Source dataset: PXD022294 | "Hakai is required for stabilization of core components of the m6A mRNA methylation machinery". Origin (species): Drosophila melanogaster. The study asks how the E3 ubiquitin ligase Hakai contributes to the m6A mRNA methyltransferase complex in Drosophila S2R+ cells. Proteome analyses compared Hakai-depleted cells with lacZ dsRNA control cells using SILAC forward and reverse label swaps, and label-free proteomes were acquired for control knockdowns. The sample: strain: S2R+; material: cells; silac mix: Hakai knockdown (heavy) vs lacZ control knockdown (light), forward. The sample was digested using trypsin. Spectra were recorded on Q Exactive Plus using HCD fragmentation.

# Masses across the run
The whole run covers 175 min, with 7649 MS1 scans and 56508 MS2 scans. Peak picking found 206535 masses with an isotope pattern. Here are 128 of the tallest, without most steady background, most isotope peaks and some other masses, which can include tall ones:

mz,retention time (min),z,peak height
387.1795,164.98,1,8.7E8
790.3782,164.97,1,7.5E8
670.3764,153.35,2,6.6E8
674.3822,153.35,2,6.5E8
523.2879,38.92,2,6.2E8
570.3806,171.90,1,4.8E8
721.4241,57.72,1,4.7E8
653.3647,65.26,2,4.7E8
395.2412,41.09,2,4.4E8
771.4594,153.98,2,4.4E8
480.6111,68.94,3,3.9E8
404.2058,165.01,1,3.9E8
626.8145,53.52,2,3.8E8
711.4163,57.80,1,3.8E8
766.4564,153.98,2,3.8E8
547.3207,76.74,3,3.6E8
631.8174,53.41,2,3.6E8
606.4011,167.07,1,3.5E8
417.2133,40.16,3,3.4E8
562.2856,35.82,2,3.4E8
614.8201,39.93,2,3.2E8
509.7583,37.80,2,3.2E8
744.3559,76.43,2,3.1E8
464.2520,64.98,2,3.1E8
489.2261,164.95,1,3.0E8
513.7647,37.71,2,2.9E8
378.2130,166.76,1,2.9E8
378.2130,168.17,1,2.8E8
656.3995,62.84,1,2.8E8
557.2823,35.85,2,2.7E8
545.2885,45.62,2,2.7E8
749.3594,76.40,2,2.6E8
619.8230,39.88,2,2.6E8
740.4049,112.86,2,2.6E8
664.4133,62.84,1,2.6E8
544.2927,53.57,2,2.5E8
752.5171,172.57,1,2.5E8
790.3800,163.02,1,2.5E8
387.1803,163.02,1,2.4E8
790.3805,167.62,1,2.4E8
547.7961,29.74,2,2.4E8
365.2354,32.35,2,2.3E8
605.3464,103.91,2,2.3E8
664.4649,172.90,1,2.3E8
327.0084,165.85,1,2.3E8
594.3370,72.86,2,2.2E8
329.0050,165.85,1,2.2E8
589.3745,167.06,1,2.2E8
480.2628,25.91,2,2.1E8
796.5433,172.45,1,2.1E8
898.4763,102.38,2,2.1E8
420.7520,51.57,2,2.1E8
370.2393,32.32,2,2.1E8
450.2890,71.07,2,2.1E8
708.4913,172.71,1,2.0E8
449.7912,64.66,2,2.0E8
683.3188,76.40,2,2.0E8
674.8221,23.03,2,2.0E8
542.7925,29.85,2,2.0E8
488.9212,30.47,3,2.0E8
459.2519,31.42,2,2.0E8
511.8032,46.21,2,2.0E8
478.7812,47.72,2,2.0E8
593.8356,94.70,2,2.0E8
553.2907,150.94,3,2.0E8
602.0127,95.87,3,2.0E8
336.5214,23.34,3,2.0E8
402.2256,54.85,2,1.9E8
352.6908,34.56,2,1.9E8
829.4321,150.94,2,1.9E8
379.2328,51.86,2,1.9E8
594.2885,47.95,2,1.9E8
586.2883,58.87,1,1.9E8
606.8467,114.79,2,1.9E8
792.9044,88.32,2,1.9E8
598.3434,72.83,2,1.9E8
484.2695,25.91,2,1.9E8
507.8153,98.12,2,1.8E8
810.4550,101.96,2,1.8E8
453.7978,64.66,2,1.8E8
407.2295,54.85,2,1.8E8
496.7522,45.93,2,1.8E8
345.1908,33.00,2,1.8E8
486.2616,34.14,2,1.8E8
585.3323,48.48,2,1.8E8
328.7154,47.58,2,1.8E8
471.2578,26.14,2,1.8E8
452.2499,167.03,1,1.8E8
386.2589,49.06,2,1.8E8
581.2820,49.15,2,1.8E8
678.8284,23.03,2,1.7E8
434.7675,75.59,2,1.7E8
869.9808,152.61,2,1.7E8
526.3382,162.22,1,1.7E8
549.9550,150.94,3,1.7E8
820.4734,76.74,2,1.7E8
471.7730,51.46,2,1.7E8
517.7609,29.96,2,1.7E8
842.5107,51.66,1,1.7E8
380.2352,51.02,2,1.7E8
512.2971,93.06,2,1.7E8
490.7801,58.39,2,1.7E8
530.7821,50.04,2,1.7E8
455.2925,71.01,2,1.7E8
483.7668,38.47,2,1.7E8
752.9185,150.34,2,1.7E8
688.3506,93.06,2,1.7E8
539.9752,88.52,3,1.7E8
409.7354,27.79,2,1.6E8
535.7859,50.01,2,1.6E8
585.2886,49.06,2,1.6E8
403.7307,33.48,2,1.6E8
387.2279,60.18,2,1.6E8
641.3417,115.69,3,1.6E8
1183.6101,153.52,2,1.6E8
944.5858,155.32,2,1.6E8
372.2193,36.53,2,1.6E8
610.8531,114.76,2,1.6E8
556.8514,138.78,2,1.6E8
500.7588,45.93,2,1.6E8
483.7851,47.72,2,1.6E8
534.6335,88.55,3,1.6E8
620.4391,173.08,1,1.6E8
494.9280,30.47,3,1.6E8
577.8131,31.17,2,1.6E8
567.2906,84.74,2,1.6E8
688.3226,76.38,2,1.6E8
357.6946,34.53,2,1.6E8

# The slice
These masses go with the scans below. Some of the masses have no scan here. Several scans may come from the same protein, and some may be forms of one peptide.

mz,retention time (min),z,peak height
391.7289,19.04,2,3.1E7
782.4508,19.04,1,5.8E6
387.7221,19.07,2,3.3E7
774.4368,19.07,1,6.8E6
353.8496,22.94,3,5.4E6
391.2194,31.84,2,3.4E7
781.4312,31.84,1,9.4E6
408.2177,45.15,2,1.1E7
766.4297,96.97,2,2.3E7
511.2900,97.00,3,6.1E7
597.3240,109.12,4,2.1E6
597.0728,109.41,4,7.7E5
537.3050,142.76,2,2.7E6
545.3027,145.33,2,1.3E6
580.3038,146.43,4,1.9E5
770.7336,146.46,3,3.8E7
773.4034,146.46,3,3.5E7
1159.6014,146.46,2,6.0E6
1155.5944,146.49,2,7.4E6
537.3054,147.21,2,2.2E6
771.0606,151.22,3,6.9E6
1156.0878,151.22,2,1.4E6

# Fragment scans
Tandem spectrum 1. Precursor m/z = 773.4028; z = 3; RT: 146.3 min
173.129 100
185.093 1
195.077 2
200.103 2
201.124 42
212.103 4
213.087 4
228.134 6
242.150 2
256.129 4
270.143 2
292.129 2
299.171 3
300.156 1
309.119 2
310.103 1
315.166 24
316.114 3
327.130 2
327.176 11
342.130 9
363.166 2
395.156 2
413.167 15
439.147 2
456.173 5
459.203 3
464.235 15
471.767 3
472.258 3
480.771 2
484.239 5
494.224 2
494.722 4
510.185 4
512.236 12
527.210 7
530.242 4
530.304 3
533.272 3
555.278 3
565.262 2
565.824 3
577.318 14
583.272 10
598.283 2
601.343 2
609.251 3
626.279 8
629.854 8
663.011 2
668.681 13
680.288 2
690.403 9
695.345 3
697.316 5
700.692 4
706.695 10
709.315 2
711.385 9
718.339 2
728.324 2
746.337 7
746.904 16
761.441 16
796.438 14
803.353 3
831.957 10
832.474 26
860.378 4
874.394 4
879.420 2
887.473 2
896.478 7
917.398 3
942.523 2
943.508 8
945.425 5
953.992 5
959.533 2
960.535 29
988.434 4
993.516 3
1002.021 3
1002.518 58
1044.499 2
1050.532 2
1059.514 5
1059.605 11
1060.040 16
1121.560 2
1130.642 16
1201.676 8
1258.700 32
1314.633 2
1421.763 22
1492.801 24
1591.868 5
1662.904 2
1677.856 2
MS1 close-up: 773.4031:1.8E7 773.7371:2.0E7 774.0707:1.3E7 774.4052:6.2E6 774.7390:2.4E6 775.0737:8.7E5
Matched peaks: 173.129 is a2, 185.093 is PD-CO internal, 200.103 is QA internal, 201.124 is b2, 212.103 is NP internal, 213.087 is PD internal, 228.134 is IN internal, 242.150 is AVA internal, 292.129 is AYG internal, 299.171 is AVQ internal, 300.156 is EAV internal, 315.166 is b3, 316.114 is DEA internal, 327.130 is NPD internal, 327.176 is y3, 342.130 is PDE internal, 363.166 is AYGA internal, 413.167 is PDEA internal, 456.173 is NPDE internal, 464.235 is y4, 471.767 is y9-H2O 2+, 472.258 is y9-NH3 2+, 480.771 is y9 2+, 512.236 is PDEAV internal, 530.304 is y10 2+, 565.824 is y11 2+, 577.318 is y5, 583.272 is PDEAVA internal, 601.343 is y12 2+, 629.854 is y13 2+, 668.681 is y20 3+, 690.403 is y6, 706.695 is y21 3+, 709.315 is b7-H2O, 711.385 is y14 2+, 746.904 is y15 2+, 761.441 is y7, 796.438 is y16 2+, 831.957 is y17 2+, 832.474 is y8, 879.420 is b9-H2O, 887.473 is y18-H2O 2+, 896.478 is y18 2+, 942.523 is y9-H2O, 943.508 is y9-NH3, 953.992 is y19 2+, 960.535 is y9, 993.516 is y20-H2O 2+, 1002.518 is y20 2+, 1050.532 is y21-H2O 2+, 1059.605 is y10, 1130.642 is y11, 1201.676 is y12, 1258.700 is y13, 1421.763 is y14, 1492.801 is y15, 1591.868 is y16, 1662.904 is y17
Match: SINPDEAVAYGAAVQAAILHGDK(+8.01) (99%)
From: Heat shock 70 kDa protein cognate 4 (Hsc70-4, P11147) (or a close relative)

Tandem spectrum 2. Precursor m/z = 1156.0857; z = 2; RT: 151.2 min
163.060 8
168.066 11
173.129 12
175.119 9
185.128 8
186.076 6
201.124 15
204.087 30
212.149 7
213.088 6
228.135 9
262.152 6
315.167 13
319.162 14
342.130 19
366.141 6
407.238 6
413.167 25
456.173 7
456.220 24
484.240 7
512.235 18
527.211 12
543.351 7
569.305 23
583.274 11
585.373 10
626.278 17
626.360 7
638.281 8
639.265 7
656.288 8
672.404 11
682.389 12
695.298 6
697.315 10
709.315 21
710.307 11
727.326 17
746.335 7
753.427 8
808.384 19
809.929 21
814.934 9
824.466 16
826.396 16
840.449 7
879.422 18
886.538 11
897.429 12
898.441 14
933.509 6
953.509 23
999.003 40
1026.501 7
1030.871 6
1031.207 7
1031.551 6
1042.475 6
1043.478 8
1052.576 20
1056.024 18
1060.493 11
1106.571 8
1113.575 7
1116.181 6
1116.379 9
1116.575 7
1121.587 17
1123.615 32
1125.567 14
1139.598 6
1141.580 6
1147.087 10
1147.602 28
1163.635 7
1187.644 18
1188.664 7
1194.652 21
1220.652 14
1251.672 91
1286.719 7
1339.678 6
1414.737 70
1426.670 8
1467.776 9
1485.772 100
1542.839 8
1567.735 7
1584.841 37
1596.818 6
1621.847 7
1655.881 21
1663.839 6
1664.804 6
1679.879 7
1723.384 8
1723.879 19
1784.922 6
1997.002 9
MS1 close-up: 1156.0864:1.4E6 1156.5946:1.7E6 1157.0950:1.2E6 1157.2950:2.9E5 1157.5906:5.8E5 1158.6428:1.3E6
Against scan 1, the neutral mass is about 7.03 Da lighter. The peaks in common include that scan's b2 and b3. Moved by the same mass: scan 1's y9 to 953.509, y10 to 1052.576, y11 to 1123.615, y12 to 1194.652, y13 to 1251.672.
Matched peaks: 173.129 is a2, 185.128 is AI internal, 201.124 is b2, 213.088 is PD internal, 228.135 is IN internal, 315.167 is b3, 319.162 is y3, 342.130 is PDE internal, 413.167 is PDEA internal, 456.173 is NPDE internal, 456.220 is y4, 512.235 is PDEAV internal, 569.305 is y5, 583.274 is PDEAVA internal, 638.281 is b6-H2O, 639.265 is b6-NH3, 656.288 is b6, 682.389 is y6, 709.315 is b7-H2O, 710.307 is b7-NH3, 727.326 is b7, 753.427 is y7, 808.384 is b8-H2O, 824.466 is y8, 826.396 is b8, 879.422 is b9-H2O, 897.429 is b9, 953.509 is y9, 999.003 is y20 2+, 1043.478 is b10-NH3, 1052.576 is y10, 1056.024 is y21 2+, 1060.493 is b10, 1123.615 is y11, 1147.087 is parent-H2O 2+, 1194.652 is y12, 1251.672 is y13, 1414.737 is y14, 1485.772 is y15, 1584.841 is y16, 1655.881 is y17, 1784.922 is y18, 1997.002 is y20
Match: SINPDEAVAYGAAVQ(+0.98)AAILHGDK (99%)
From: Heat shock 70 kDa protein cognate 4 (Hsc70-4, P11147) (or a close relative)

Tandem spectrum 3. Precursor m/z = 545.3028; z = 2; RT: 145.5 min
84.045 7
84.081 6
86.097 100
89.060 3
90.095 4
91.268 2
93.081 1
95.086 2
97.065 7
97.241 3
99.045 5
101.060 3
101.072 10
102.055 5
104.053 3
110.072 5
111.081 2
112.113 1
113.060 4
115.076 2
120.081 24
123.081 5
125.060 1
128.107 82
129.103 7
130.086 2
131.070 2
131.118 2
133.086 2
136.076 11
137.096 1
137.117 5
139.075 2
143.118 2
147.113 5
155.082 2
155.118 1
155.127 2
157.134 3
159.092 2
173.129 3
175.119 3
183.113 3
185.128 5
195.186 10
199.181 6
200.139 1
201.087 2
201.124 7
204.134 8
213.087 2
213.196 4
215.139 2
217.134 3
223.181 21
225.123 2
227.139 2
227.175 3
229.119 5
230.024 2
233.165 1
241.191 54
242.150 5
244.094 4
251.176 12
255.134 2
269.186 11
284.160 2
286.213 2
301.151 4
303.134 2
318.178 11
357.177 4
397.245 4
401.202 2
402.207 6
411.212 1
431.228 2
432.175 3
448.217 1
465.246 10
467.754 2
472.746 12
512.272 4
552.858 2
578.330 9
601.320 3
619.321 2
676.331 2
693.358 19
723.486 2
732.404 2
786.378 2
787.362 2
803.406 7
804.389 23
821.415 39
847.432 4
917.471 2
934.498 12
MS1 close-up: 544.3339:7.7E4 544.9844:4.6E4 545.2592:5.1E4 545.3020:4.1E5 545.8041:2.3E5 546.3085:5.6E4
Matched peaks: 84.045 is Imm-Q-NH3, 84.081 is Imm-K-NH3, 86.097 is Imm-L/I, 101.072 is Imm-Q, 120.081 is Imm-F, 128.107 is a1, 129.103 is y1-H2O, 130.086 is y1-NH3, 147.113 is y1, 201.124 is DL-CO internal, 204.134 is y2, 229.119 is DL internal, 241.191 is a2, 242.150 is LQ internal, 244.094 is QD internal, 251.176 is b2-H2O, 269.186 is b2, 301.151 is y3-NH3, 318.178 is y3, 357.177 is LQD internal, 397.245 is b3, 402.207 is y7-H2O 2+, 411.212 is y7 2+, 448.217 is y4-NH3, 465.246 is y4, 467.754 is y8 2+, 512.272 is b4, 578.330 is y5, 676.331 is y6-NH3, 693.358 is y6, 803.406 is y7-H2O, 804.389 is y7-NH3, 821.415 is y7, 917.471 is y8-NH3, 934.498 is y8
Match: (+42.01)-LLQDLFNGK (80%)
From: Heat shock 70 kDa protein cognate 4 (Hsc70-4, P11147), if the peptide is right

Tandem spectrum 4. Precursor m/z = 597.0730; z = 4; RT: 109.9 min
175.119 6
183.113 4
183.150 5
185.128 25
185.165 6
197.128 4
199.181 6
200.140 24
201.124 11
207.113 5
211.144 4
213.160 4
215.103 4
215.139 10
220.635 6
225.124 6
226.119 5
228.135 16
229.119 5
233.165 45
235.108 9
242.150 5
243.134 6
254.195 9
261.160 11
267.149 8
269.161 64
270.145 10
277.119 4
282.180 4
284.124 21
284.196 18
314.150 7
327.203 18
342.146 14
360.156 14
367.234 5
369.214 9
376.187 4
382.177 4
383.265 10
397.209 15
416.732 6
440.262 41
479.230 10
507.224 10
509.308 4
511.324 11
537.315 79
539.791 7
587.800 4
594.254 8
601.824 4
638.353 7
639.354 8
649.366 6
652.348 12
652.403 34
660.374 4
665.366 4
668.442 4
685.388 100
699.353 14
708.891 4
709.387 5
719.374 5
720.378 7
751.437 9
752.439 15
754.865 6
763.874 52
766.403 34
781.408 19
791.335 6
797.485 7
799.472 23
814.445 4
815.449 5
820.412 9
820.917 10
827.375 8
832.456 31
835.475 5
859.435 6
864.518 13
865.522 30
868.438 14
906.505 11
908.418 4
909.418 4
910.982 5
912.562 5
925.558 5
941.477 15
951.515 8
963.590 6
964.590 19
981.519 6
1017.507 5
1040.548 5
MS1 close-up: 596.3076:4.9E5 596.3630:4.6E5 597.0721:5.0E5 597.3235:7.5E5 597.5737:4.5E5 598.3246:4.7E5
Matched peaks: 175.119 is y1, 220.635 is y4 2+, 269.161 is y5 2+, 440.262 is y4, 537.315 is y5, 791.335 is b7, 859.435 is b16-H2O 2+, 868.438 is b16 2+, 1017.507 is b9
Match: AM(+15.99)TKDNNLLGKFELSGIPPAPR (90%)
From: Heat shock 70 kDa protein cognate 4 (Hsc70-4, P11147)

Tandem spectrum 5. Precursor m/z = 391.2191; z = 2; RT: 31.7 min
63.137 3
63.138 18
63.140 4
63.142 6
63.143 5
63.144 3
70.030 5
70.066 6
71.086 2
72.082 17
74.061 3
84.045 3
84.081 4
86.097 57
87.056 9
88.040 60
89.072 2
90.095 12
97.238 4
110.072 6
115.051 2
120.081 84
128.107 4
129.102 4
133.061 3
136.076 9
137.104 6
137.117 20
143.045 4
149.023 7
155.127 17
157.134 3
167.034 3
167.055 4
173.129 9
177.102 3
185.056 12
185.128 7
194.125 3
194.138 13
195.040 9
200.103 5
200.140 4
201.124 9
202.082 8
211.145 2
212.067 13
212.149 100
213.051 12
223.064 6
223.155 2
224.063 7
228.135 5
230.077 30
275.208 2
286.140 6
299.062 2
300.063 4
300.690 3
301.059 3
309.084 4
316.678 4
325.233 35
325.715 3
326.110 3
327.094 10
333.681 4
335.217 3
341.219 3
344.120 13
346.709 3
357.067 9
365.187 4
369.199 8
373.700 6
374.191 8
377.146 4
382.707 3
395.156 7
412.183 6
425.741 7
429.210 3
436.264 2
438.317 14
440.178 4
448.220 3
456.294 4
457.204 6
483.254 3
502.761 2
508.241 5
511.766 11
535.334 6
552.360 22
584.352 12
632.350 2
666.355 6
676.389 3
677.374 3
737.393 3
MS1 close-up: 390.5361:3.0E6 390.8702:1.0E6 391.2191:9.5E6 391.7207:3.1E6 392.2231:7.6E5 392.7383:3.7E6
Matched peaks: 86.097 is Imm-L/I, 87.056 is Imm-N, 88.040 is a1, 137.117 is y1-H2O, 155.127 is y1, 194.138 is y2-H2O, 200.140 is NL-CO internal, 202.082 is a2, 212.067 is b2-H2O, 212.149 is y2, 213.051 is b2-NH3, 228.135 is NL internal, 230.077 is b2, 325.233 is y3, 326.110 is b3-H2O, 327.094 is b3-NH3, 341.219 is NLL internal, 344.120 is b3, 382.707 is parent-NH3 2+, 429.210 is a4, 438.317 is y4, 440.178 is b4-NH3, 457.204 is b4, 535.334 is y5-NH3, 552.360 is y5
Match: DNNLLGK(+8.01) (99%)
From: Heat shock 70 kDa protein cognate 4 (Hsc70-4, P11147)

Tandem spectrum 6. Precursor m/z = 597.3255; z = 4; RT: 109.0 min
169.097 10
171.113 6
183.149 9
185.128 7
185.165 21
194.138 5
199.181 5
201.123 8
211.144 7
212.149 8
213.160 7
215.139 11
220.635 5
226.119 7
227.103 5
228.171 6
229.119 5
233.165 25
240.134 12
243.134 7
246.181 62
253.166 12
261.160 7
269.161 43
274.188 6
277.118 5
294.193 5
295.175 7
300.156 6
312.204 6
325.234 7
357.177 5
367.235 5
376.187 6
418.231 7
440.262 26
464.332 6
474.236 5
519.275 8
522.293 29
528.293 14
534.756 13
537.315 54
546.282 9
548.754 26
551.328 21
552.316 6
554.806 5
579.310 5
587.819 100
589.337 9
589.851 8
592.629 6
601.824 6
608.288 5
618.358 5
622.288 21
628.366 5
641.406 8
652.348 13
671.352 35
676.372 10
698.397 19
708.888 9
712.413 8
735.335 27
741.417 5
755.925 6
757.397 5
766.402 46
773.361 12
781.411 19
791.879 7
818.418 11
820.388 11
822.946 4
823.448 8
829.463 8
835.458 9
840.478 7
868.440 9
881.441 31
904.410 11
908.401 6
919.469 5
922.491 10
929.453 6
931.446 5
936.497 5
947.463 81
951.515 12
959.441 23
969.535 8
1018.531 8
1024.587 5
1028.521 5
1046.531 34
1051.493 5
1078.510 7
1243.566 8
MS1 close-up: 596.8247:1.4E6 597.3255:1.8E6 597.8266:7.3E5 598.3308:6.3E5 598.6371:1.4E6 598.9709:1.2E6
Matched peaks: 220.635 is y4 2+, 269.161 is y5 2+, 440.262 is y4, 537.315 is y5, 579.310 is y21 4+, 676.372 is y13-NH3 2+, 868.440 is b16 2+, 904.410 is b8, 969.535 is y18 2+
Match: AM(+15.99)TKDNNLLGKFELSGIPPAPR selected as M+1 (35%)
From: Heat shock 70 kDa protein cognate 4 (Hsc70-4, P11147), if the peptide is right

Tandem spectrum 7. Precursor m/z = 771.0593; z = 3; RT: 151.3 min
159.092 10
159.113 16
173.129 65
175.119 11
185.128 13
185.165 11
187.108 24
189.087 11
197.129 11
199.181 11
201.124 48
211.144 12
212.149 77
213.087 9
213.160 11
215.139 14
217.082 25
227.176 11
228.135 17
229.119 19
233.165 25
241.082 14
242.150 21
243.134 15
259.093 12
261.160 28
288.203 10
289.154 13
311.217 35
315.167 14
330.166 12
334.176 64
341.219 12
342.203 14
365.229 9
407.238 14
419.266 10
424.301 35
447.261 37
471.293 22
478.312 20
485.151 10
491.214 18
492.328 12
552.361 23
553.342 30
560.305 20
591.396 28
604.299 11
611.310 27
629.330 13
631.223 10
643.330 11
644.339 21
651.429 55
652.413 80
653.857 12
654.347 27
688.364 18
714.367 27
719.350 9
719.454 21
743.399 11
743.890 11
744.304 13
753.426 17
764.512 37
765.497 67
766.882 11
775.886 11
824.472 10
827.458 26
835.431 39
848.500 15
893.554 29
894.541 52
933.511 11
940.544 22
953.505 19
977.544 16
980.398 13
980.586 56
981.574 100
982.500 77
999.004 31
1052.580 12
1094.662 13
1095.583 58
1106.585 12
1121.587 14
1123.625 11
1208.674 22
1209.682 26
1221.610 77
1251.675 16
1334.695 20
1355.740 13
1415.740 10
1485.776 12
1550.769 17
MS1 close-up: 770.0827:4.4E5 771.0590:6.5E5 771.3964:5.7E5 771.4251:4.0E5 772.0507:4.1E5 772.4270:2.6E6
Same neutral mass as scan 2, in a different charge state and at about the same time. Recurring here: scan 2's y7, y8, y9, y10, y11, y13, y15 and y20 2+.
Matched peaks: 173.129 is a2, 201.124 is b2, 315.167 is b3, 743.399 is y15 2+, 753.426 is y7, 824.472 is y8, 953.505 is y9, 999.004 is y20 2+, 1052.580 is y10, 1106.585 is y11-NH3, 1123.625 is y11, 1251.675 is y13, 1485.776 is y15
Match: SINPDEAVAYGAAVQ(+0.98)AAILHGDK (90%)
From: Heat shock 70 kDa protein cognate 4 (Hsc70-4, P11147) (or a close relative)

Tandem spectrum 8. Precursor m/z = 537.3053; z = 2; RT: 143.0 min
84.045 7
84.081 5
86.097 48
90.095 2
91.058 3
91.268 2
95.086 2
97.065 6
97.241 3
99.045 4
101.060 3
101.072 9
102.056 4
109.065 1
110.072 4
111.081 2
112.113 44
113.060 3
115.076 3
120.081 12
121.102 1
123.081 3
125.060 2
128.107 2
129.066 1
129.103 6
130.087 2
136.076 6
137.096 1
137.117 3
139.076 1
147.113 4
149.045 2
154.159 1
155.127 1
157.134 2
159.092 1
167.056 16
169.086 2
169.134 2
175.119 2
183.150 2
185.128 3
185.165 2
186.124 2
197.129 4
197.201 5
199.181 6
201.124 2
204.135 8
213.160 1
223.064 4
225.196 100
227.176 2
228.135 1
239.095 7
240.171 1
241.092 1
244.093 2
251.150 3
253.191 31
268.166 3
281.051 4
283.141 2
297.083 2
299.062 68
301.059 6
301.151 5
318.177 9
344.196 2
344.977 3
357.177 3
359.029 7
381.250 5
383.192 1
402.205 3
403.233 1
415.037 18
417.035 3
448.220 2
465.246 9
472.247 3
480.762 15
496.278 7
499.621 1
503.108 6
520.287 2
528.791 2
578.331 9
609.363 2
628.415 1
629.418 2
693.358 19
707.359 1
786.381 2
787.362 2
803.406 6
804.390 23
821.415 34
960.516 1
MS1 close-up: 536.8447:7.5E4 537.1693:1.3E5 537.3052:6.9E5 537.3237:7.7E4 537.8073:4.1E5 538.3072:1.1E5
Matched peaks: none
Match: no peptide assigned

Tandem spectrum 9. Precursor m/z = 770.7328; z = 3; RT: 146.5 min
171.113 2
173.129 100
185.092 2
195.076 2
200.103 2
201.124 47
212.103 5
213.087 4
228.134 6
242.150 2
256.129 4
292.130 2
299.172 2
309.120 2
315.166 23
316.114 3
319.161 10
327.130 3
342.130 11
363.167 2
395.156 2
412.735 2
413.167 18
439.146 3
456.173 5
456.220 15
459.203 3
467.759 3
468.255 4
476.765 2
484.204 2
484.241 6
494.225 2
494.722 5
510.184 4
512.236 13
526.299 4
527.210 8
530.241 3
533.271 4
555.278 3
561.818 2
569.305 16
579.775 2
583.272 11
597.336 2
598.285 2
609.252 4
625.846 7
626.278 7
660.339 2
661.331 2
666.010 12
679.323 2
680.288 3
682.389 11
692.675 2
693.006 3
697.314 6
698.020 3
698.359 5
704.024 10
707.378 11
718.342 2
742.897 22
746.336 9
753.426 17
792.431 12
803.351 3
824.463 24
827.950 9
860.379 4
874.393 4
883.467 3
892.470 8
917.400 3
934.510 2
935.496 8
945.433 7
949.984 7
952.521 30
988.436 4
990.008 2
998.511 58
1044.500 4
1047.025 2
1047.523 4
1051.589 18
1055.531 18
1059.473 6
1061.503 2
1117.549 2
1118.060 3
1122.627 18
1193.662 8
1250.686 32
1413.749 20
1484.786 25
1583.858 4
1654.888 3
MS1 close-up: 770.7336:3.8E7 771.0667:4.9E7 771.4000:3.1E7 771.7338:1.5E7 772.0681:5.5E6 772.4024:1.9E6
Compared with scan 7, the neutral mass is about 0.98 Da lighter. Recurring here: that scan's b2, b3, y7 and y8. Shifted by that mass: that scan's y9 to 952.521, y10 to 1051.589, y11 to 1122.627, y13 to 1250.686, y15 to 1484.786.
Matched peaks: 171.113 is AV internal, 173.129 is a2, 185.092 is PD-CO internal, 200.103 is QA internal, 201.124 is b2, 212.103 is NP internal, 213.087 is PD internal, 228.134 is IN internal, 242.150 is AVA internal, 292.130 is AYG internal, 299.172 is AVQ internal, 315.166 is b3, 316.114 is DEA internal, 319.161 is y3, 327.130 is NPD internal, 342.130 is PDE internal, 363.167 is AYGA internal, 412.735 is y8 2+, 413.167 is PDEA internal, 456.173 is NPDE internal, 456.220 is y4, 467.759 is y9-H2O 2+, 468.255 is y9-NH3 2+, 476.765 is y9 2+, 512.236 is PDEAV internal, 526.299 is y10 2+, 561.818 is y11 2+, 569.305 is y5, 583.272 is PDEAVA internal, 597.336 is y12 2+, 625.846 is y13 2+, 666.010 is y20 3+, 682.389 is y6, 704.024 is y21 3+, 707.378 is y14 2+, 742.897 is y15 2+, 753.426 is y7, 792.431 is y16 2+, 824.463 is y8, 827.950 is y17 2+, 883.467 is y18-H2O 2+, 892.470 is y18 2+, 934.510 is y9-H2O, 935.496 is y9-NH3, 949.984 is y19 2+, 952.521 is y9, 998.511 is y20 2+, 1047.025 is y21-NH3 2+, 1047.523 is y21-NH3 2+ isotope, 1051.589 is y10, 1055.531 is y21 2+, 1122.627 is y11, 1193.662 is y12, 1250.686 is y13, 1413.749 is y14, 1484.786 is y15, 1583.858 is y16, 1654.888 is y17
Match: SINPDEAVAYGAAVQAAILHGDK (99%)
From: Heat shock 70 kDa protein cognate 4 (Hsc70-4, P11147) (or a close relative)

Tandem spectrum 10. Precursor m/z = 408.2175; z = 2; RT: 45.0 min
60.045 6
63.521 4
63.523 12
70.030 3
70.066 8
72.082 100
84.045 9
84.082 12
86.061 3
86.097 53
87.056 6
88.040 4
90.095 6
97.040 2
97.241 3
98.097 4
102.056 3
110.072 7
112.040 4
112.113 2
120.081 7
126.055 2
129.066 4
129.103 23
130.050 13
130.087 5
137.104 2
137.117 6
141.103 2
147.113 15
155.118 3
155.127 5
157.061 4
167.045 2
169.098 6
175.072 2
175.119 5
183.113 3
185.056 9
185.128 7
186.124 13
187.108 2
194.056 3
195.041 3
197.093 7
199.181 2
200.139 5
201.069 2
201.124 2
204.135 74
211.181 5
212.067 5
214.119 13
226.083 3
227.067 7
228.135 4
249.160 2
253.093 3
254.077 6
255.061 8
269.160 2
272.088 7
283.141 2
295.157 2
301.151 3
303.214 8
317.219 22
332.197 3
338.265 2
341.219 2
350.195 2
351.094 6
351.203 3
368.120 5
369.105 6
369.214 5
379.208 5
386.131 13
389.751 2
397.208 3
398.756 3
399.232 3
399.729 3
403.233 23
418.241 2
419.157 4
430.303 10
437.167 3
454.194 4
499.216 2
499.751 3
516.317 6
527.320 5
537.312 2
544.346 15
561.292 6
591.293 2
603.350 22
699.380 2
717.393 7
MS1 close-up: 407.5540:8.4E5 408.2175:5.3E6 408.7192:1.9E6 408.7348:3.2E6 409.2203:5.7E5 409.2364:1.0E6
Matched peaks: 84.082 is Imm-K-NH3, 86.097 is Imm-L/I, 87.056 is Imm-N, 88.040 is Imm-D, 129.103 is y1-H2O, 130.050 is a1, 130.087 is y1-NH3, 147.113 is y1, 186.124 is y2-H2O, 187.108 is y2-NH3, 204.135 is y2, 254.077 is b2-H2O, 255.061 is b2-NH3, 272.088 is b2, 317.219 is y3, 341.219 is NLL internal, 368.120 is b3-H2O, 369.105 is b3-NH3, 386.131 is b3, 430.303 is y4, 499.216 is b4, 527.320 is y5-NH3, 544.346 is y5
Match: (+42.01)-DNNLLGK (70%)
From: Heat shock 70 kDa protein cognate 4 (Hsc70-4, P11147), if the peptide is right

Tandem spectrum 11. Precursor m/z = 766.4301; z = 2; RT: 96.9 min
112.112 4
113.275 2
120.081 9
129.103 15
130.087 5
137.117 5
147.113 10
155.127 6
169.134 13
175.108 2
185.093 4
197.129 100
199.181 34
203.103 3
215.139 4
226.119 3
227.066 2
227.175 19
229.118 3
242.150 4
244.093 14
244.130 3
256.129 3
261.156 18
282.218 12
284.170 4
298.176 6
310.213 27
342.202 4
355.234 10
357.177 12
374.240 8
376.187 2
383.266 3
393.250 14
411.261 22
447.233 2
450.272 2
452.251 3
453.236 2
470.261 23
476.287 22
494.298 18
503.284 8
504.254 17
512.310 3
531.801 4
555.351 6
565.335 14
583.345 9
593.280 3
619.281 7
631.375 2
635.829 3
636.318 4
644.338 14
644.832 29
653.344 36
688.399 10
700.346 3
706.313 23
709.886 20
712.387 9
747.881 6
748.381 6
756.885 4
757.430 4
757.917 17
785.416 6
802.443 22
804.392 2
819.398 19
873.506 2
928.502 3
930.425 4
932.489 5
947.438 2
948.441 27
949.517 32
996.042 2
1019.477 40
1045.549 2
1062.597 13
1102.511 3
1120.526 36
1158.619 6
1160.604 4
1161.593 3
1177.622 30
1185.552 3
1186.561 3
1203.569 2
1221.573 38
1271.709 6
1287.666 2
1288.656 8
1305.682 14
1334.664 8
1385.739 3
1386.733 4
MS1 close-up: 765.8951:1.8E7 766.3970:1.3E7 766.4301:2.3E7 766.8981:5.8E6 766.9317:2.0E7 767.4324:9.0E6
Matched peaks: 120.081 is Imm-F, 129.103 is y1-H2O, 130.087 is y1-NH3, 147.113 is y1, 199.181 is a2, 227.175 is b2, 229.118 is DL internal, 242.150 is LQ internal, 244.093 is QD internal, 244.130 is y2-NH3, 261.156 is y2, 355.234 is b3, 357.177 is LQD internal, 374.240 is y3, 376.187 is DLF internal, 447.233 is FNGK internal, 452.251 is b4-H2O, 453.236 is b4-NH3, 470.261 is b4, 503.284 is y4, 531.801 is y9 2+, 555.351 is a5, 565.335 is b5-H2O, 583.345 is b5, 631.375 is y5, 644.338 is y11-H2O 2+, 644.832 is y11-NH3 2+, 653.344 is y11 2+, 688.399 is y6, 709.886 is y12 2+, 757.430 is parent-H2O 2+, 757.917 is parent-NH3 2+, 785.416 is y7-NH3, 802.443 is y7, 932.489 is y8-NH3, 949.517 is y8, 1062.597 is y9, 1158.619 is b10, 1160.604 is y10-NH3, 1177.622 is y10, 1271.709 is b11, 1287.666 is y11-H2O, 1288.656 is y11-NH3, 1305.682 is y11, 1385.739 is b12, 1386.733 is b12 isotope
Match: LLQDLFNGKELNK (99%)
From: Heat shock 70 kDa protein cognate 4 (Hsc70-4, P11147)

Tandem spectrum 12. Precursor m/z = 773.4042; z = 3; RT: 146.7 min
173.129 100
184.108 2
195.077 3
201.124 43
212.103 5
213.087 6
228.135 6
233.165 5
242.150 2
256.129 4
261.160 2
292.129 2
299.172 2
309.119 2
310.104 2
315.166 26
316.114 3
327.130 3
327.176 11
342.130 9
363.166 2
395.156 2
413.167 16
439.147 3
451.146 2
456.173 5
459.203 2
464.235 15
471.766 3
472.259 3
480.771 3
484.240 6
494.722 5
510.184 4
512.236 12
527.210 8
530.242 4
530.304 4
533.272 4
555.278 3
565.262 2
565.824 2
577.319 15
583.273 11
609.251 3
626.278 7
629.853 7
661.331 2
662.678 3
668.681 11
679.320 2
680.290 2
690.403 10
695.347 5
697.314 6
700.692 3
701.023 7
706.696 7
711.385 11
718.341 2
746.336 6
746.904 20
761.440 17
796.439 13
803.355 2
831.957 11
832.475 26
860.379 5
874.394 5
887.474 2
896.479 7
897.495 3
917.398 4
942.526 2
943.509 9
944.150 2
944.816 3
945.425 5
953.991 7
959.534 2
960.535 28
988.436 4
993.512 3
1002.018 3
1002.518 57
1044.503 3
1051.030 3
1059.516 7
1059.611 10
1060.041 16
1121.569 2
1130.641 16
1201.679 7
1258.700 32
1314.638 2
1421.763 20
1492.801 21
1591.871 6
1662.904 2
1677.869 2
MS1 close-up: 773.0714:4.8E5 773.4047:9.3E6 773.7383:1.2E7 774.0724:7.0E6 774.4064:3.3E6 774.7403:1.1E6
The same precursor as scan 1 and at about the same time. Shared peaks include that scan's y16 2+, y17, y17 2+, y18 2+, y19 2+, y20 2+, y20 3+ and y21 3+.
Matched peaks: 173.129 is a2, 184.108 is NP-CO internal, 201.124 is b2, 212.103 is NP internal, 213.087 is PD internal, 228.135 is IN internal, 242.150 is AVA internal, 292.129 is AYG internal, 299.172 is AVQ internal, 315.166 is b3, 316.114 is DEA internal, 327.130 is NPD internal, 327.176 is y3, 342.130 is PDE internal, 363.166 is AYGA internal, 413.167 is PDEA internal, 456.173 is NPDE internal, 464.235 is y4, 471.766 is y9-H2O 2+, 472.259 is y9-NH3 2+, 480.771 is y9 2+, 512.236 is PDEAV internal, 530.304 is y10 2+, 565.824 is y11 2+, 577.319 is y5, 583.273 is PDEAVA internal, 629.853 is y13 2+, 668.681 is y20 3+, 690.403 is y6, 706.696 is y21 3+, 711.385 is y14 2+, 746.904 is y15 2+, 761.440 is y7, 796.439 is y16 2+, 831.957 is y17 2+, 832.475 is y8, 887.474 is y18-H2O 2+, 896.479 is y18 2+, 942.526 is y9-H2O, 943.509 is y9-NH3, 953.991 is y19 2+, 960.535 is y9, 993.512 is y20-H2O 2+, 1002.518 is y20 2+, 1051.030 is y21-NH3 2+, 1059.611 is y10, 1130.641 is y11, 1201.679 is y12, 1258.700 is y13, 1421.763 is y14, 1492.801 is y15, 1591.871 is y16, 1662.904 is y17
Match: SINPDEAVAYGAAVQAAILHGDK(+8.01) (99%)
From: Heat shock 70 kDa protein cognate 4 (Hsc70-4, P11147) (or a close relative)

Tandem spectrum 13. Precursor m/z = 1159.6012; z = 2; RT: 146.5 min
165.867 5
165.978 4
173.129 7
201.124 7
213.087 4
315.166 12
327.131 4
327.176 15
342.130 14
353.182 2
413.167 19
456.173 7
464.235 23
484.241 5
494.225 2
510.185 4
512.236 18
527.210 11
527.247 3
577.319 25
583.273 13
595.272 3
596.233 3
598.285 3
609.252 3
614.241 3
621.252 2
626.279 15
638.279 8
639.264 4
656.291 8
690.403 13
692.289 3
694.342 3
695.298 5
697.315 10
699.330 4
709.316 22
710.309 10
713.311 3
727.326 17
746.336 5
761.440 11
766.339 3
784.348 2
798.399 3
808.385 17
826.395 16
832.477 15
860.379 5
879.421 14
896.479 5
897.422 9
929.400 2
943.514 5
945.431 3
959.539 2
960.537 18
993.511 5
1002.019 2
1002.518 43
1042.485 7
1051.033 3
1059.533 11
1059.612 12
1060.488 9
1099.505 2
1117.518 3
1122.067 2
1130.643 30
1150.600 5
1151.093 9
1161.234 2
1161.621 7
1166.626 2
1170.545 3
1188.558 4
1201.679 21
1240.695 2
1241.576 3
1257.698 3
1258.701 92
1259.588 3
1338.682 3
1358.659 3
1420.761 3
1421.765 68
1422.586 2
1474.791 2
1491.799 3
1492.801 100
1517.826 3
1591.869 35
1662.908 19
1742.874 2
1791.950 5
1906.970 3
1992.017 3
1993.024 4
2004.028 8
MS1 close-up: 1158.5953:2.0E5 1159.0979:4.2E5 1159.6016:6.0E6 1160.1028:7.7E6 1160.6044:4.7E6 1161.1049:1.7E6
The same neutral mass as scan 1, in a different charge state and at about the same time. The peaks in common include scan 1's y12, y13, y14, y15, y16, y17, y18 2+ and y20 2+.
Matched peaks: 173.129 is a2, 201.124 is b2, 213.087 is PD internal, 315.166 is b3, 327.131 is NPD internal, 327.176 is y3, 342.130 is PDE internal, 413.167 is PDEA internal, 456.173 is NPDE internal, 464.235 is y4, 512.236 is PDEAV internal, 527.247 is b5, 577.319 is y5, 583.273 is PDEAVA internal, 638.279 is b6-H2O, 639.264 is b6-NH3, 656.291 is b6, 690.403 is y6, 699.330 is a7, 709.316 is b7-H2O, 727.326 is b7, 761.440 is y7, 798.399 is a8, 808.385 is b8-H2O, 826.395 is b8, 832.477 is y8, 879.421 is b9-H2O, 896.479 is y18 2+, 943.514 is y9-NH3, 960.537 is y9, 993.511 is y20-H2O 2+, 1002.518 is y20 2+, 1042.485 is b10-H2O, 1051.033 is y21-NH3 2+, 1059.533 is y21 2+, 1059.612 is y10, 1060.488 is b10, 1099.505 is b11-H2O, 1117.518 is b11, 1130.643 is y11, 1150.600 is parent-H2O 2+, 1151.093 is parent-NH3 2+, 1170.545 is b12-H2O, 1188.558 is b12, 1201.679 is y12, 1240.695 is y13-H2O, 1241.576 is b13-H2O, 1258.701 is y13, 1259.588 is b13, 1358.659 is b14, 1421.765 is y14, 1474.791 is y15-H2O, 1492.801 is y15, 1591.869 is y16, 1662.908 is y17, 1791.950 is y18, 1906.970 is y19, 1992.017 is b20, 1993.024 is b20 isotope, 2004.028 is y20
Match: SINPDEAVAYGAAVQAAILHGDK(+8.01) (99%)
From: Heat shock 70 kDa protein cognate 4 (Hsc70-4, P11147) (or a close relative)

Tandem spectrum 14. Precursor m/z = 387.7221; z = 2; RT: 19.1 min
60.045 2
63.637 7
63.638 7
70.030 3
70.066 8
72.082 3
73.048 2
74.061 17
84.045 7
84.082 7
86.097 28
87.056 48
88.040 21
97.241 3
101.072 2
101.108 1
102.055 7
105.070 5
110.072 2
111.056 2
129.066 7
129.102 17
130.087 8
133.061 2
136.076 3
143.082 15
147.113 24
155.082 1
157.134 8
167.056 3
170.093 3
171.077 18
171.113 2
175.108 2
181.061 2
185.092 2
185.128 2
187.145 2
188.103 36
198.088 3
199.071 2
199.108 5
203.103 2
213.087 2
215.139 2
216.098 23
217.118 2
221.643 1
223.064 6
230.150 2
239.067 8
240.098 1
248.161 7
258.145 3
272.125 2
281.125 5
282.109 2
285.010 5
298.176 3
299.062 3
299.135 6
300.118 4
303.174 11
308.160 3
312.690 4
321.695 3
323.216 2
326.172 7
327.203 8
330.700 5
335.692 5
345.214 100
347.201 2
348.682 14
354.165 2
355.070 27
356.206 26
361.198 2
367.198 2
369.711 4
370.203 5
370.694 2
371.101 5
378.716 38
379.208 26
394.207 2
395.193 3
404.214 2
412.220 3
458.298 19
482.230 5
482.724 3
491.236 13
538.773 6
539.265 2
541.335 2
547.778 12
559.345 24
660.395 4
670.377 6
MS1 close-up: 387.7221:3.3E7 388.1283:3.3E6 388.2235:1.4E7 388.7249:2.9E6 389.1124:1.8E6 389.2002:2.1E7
Matched peaks: 70.066 is Imm-P, 74.061 is Imm-T, 84.082 is Imm-K-NH3, 86.097 is Imm-L/I, 87.056 is a1, 101.108 is Imm-K, 129.102 is y1-H2O, 130.087 is y1-NH3, 147.113 is y1, 171.113 is PT-CO internal, 175.108 is TT-CO internal, 185.092 is TT-H2O internal, 187.145 is TI-CO internal, 188.103 is a2, 198.088 is b2-H2O, 199.071 is b2-NH3, 199.108 is PT internal, 203.103 is TT internal, 215.139 is TI internal, 216.098 is b2, 230.150 is y2-H2O, 248.161 is y2, 299.135 is b3-H2O, 300.118 is b3-NH3, 321.695 is y6-H2O 2+, 327.203 is y3-H2O, 330.700 is y6 2+, 345.214 is y3, 378.716 is parent-H2O 2+, 379.208 is parent-NH3 2+, 412.220 is b4-H2O, 458.298 is y4, 541.335 is y5-H2O, 559.345 is y5, 660.395 is y6
Match: NTTIPTK (99%)
From: Heat shock 70 kDa protein cognate 4 (Hsc70-4, P11147) (or a close relative)

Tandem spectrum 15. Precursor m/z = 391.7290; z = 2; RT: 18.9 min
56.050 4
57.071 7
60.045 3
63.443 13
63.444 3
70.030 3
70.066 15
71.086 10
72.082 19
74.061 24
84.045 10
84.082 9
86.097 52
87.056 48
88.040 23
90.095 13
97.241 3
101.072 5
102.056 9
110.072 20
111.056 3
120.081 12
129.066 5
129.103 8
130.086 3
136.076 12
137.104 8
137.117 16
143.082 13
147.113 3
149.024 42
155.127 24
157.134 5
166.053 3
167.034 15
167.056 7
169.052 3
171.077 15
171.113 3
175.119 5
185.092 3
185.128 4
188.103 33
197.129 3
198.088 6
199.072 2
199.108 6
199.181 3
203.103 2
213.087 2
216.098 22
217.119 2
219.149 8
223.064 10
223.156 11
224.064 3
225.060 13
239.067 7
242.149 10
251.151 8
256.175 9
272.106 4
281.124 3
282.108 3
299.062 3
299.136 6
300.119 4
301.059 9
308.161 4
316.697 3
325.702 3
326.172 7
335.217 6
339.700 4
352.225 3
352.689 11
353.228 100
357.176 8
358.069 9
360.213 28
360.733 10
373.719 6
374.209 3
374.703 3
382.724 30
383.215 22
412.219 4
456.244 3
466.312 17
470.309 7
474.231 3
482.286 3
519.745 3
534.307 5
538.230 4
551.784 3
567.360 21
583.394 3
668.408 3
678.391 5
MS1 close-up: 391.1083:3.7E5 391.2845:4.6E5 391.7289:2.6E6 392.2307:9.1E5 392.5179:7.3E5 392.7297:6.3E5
Against scan 14, this peptide measures about 8.01 Da heavier. The peaks in common include scan 14's b2. Moved by the same mass: that scan's y1 to 155.127, y2 to 256.175, y3 to 353.228, y4 to 466.312, y5 to 567.360.
Matched peaks: 70.066 is Imm-P, 74.061 is Imm-T, 86.097 is Imm-L/I, 87.056 is a1, 137.117 is y1-H2O, 155.127 is y1, 171.113 is PT-CO internal, 185.092 is TT-H2O internal, 188.103 is a2, 198.088 is b2-H2O, 199.072 is b2-NH3, 199.108 is PT internal, 203.103 is TT internal, 216.098 is b2, 256.175 is y2, 299.136 is b3-H2O, 300.119 is b3-NH3, 325.702 is y6-H2O 2+, 335.217 is y3-H2O, 353.228 is y3, 382.724 is parent-H2O 2+, 383.215 is parent-NH3 2+, 412.219 is b4-H2O, 466.312 is y4, 567.360 is y5, 668.408 is y6
Match: NTTIPTK(+8.01) (99%)
From: Heat shock 70 kDa protein cognate 4 (Hsc70-4, P11147) (or a close relative)

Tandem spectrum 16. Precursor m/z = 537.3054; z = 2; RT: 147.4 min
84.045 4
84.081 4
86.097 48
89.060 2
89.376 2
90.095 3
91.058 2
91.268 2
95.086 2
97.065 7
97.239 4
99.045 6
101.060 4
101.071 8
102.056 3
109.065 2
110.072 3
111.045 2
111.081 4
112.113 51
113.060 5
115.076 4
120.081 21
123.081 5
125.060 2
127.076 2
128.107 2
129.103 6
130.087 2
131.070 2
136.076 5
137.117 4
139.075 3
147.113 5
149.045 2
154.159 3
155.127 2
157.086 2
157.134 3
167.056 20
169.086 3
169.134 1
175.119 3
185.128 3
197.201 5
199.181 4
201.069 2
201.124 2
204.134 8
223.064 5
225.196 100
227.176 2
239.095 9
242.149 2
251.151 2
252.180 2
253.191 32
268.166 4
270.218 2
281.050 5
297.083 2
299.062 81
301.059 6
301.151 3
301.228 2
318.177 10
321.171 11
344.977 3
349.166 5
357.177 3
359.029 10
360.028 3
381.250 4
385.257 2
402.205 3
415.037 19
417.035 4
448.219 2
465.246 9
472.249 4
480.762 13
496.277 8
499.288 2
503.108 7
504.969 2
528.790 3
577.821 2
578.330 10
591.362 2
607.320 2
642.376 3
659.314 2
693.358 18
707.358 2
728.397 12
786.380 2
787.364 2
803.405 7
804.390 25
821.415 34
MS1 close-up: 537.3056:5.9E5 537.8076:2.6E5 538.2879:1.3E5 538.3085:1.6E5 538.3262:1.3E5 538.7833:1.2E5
Matched peaks: 84.045 is Imm-Q-NH3, 84.081 is Imm-K-NH3, 86.097 is Imm-L/I, 101.071 is Imm-Q, 112.113 is a1, 120.081 is Imm-F, 129.103 is y1-H2O, 130.087 is y1-NH3, 147.113 is y1, 204.134 is y2, 225.196 is a2, 242.149 is LQ internal, 253.191 is b2, 301.151 is y3-NH3, 318.177 is y3, 357.177 is LQD internal, 381.250 is b3, 402.205 is y7-H2O 2+, 448.219 is y4-NH3, 465.246 is y4, 496.277 is b4, 528.790 is parent-NH3 2+, 578.330 is y5, 693.358 is y6, 803.405 is y7-H2O, 804.390 is y7-NH3, 821.415 is y7
Match: (+26.02)-LLQDLFNGK (80%)
From: Heat shock 70 kDa protein cognate 4 (Hsc70-4, P11147), if the peptide is right

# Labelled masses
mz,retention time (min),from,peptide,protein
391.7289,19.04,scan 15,NTTIPTK(+8.01),Hsc70-4 (or a close relative)
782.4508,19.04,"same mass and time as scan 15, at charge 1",NTTIPTK(+8.01),Hsc70-4 (or a close relative)
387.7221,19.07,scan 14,NTTIPTK,Hsc70-4 (or a close relative)
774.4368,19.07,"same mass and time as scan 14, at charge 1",NTTIPTK,Hsc70-4 (or a close relative)
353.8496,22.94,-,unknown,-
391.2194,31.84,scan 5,DNNLLGK(+8.01),Hsc70-4
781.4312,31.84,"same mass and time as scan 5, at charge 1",DNNLLGK(+8.01),Hsc70-4
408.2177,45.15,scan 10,(+42.01)-DNNLLGK (uncertain),"Hsc70-4, if the peptide is right"
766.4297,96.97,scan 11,LLQDLFNGKELNK,Hsc70-4
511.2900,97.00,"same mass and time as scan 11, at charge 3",LLQDLFNGKELNK,Hsc70-4
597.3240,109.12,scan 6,AM(+15.99)TKDNNLLGKFELSGIPPAPR selected as M+1 (only a guess),"Hsc70-4, if the peptide is right"
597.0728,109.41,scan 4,AM(+15.99)TKDNNLLGKFELSGIPPAPR,Hsc70-4
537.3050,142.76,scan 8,unknown,-
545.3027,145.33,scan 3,(+42.01)-LLQDLFNGK (uncertain),"Hsc70-4, if the peptide is right"
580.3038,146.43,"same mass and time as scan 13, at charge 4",SINPDEAVAYGAAVQAAILHGDK(+8.01),Hsc70-4 (or a close relative)
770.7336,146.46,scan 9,SINPDEAVAYGAAVQAAILHGDK,Hsc70-4 (or a close relative)
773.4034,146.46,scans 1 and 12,SINPDEAVAYGAAVQAAILHGDK(+8.01),Hsc70-4 (or a close relative)
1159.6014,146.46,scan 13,SINPDEAVAYGAAVQAAILHGDK(+8.01),Hsc70-4 (or a close relative)
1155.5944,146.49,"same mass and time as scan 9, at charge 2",SINPDEAVAYGAAVQAAILHGDK,Hsc70-4 (or a close relative)
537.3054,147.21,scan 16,(+26.02)-LLQDLFNGK (uncertain),"Hsc70-4, if the peptide is right"
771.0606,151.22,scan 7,SINPDEAVAYGAAVQ(+0.98)AAILHGDK,Hsc70-4 (or a close relative)
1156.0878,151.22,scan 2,SINPDEAVAYGAAVQ(+0.98)AAILHGDK,Hsc70-4 (or a close relative)

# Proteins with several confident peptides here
- Scans 1, 2, 4, 5, 7, 9, 11, 12, 13, 14 and 15: 5 peptides of Heat shock 70 kDa protein cognate 4 (Hsc70-4, P11147). These scans cover residues 349-384, 417-423 and 448-469 of its 651 residues. 2 of the peptides could also come from a close relative. Scans 3, 6, 10 and 16 may belong here too.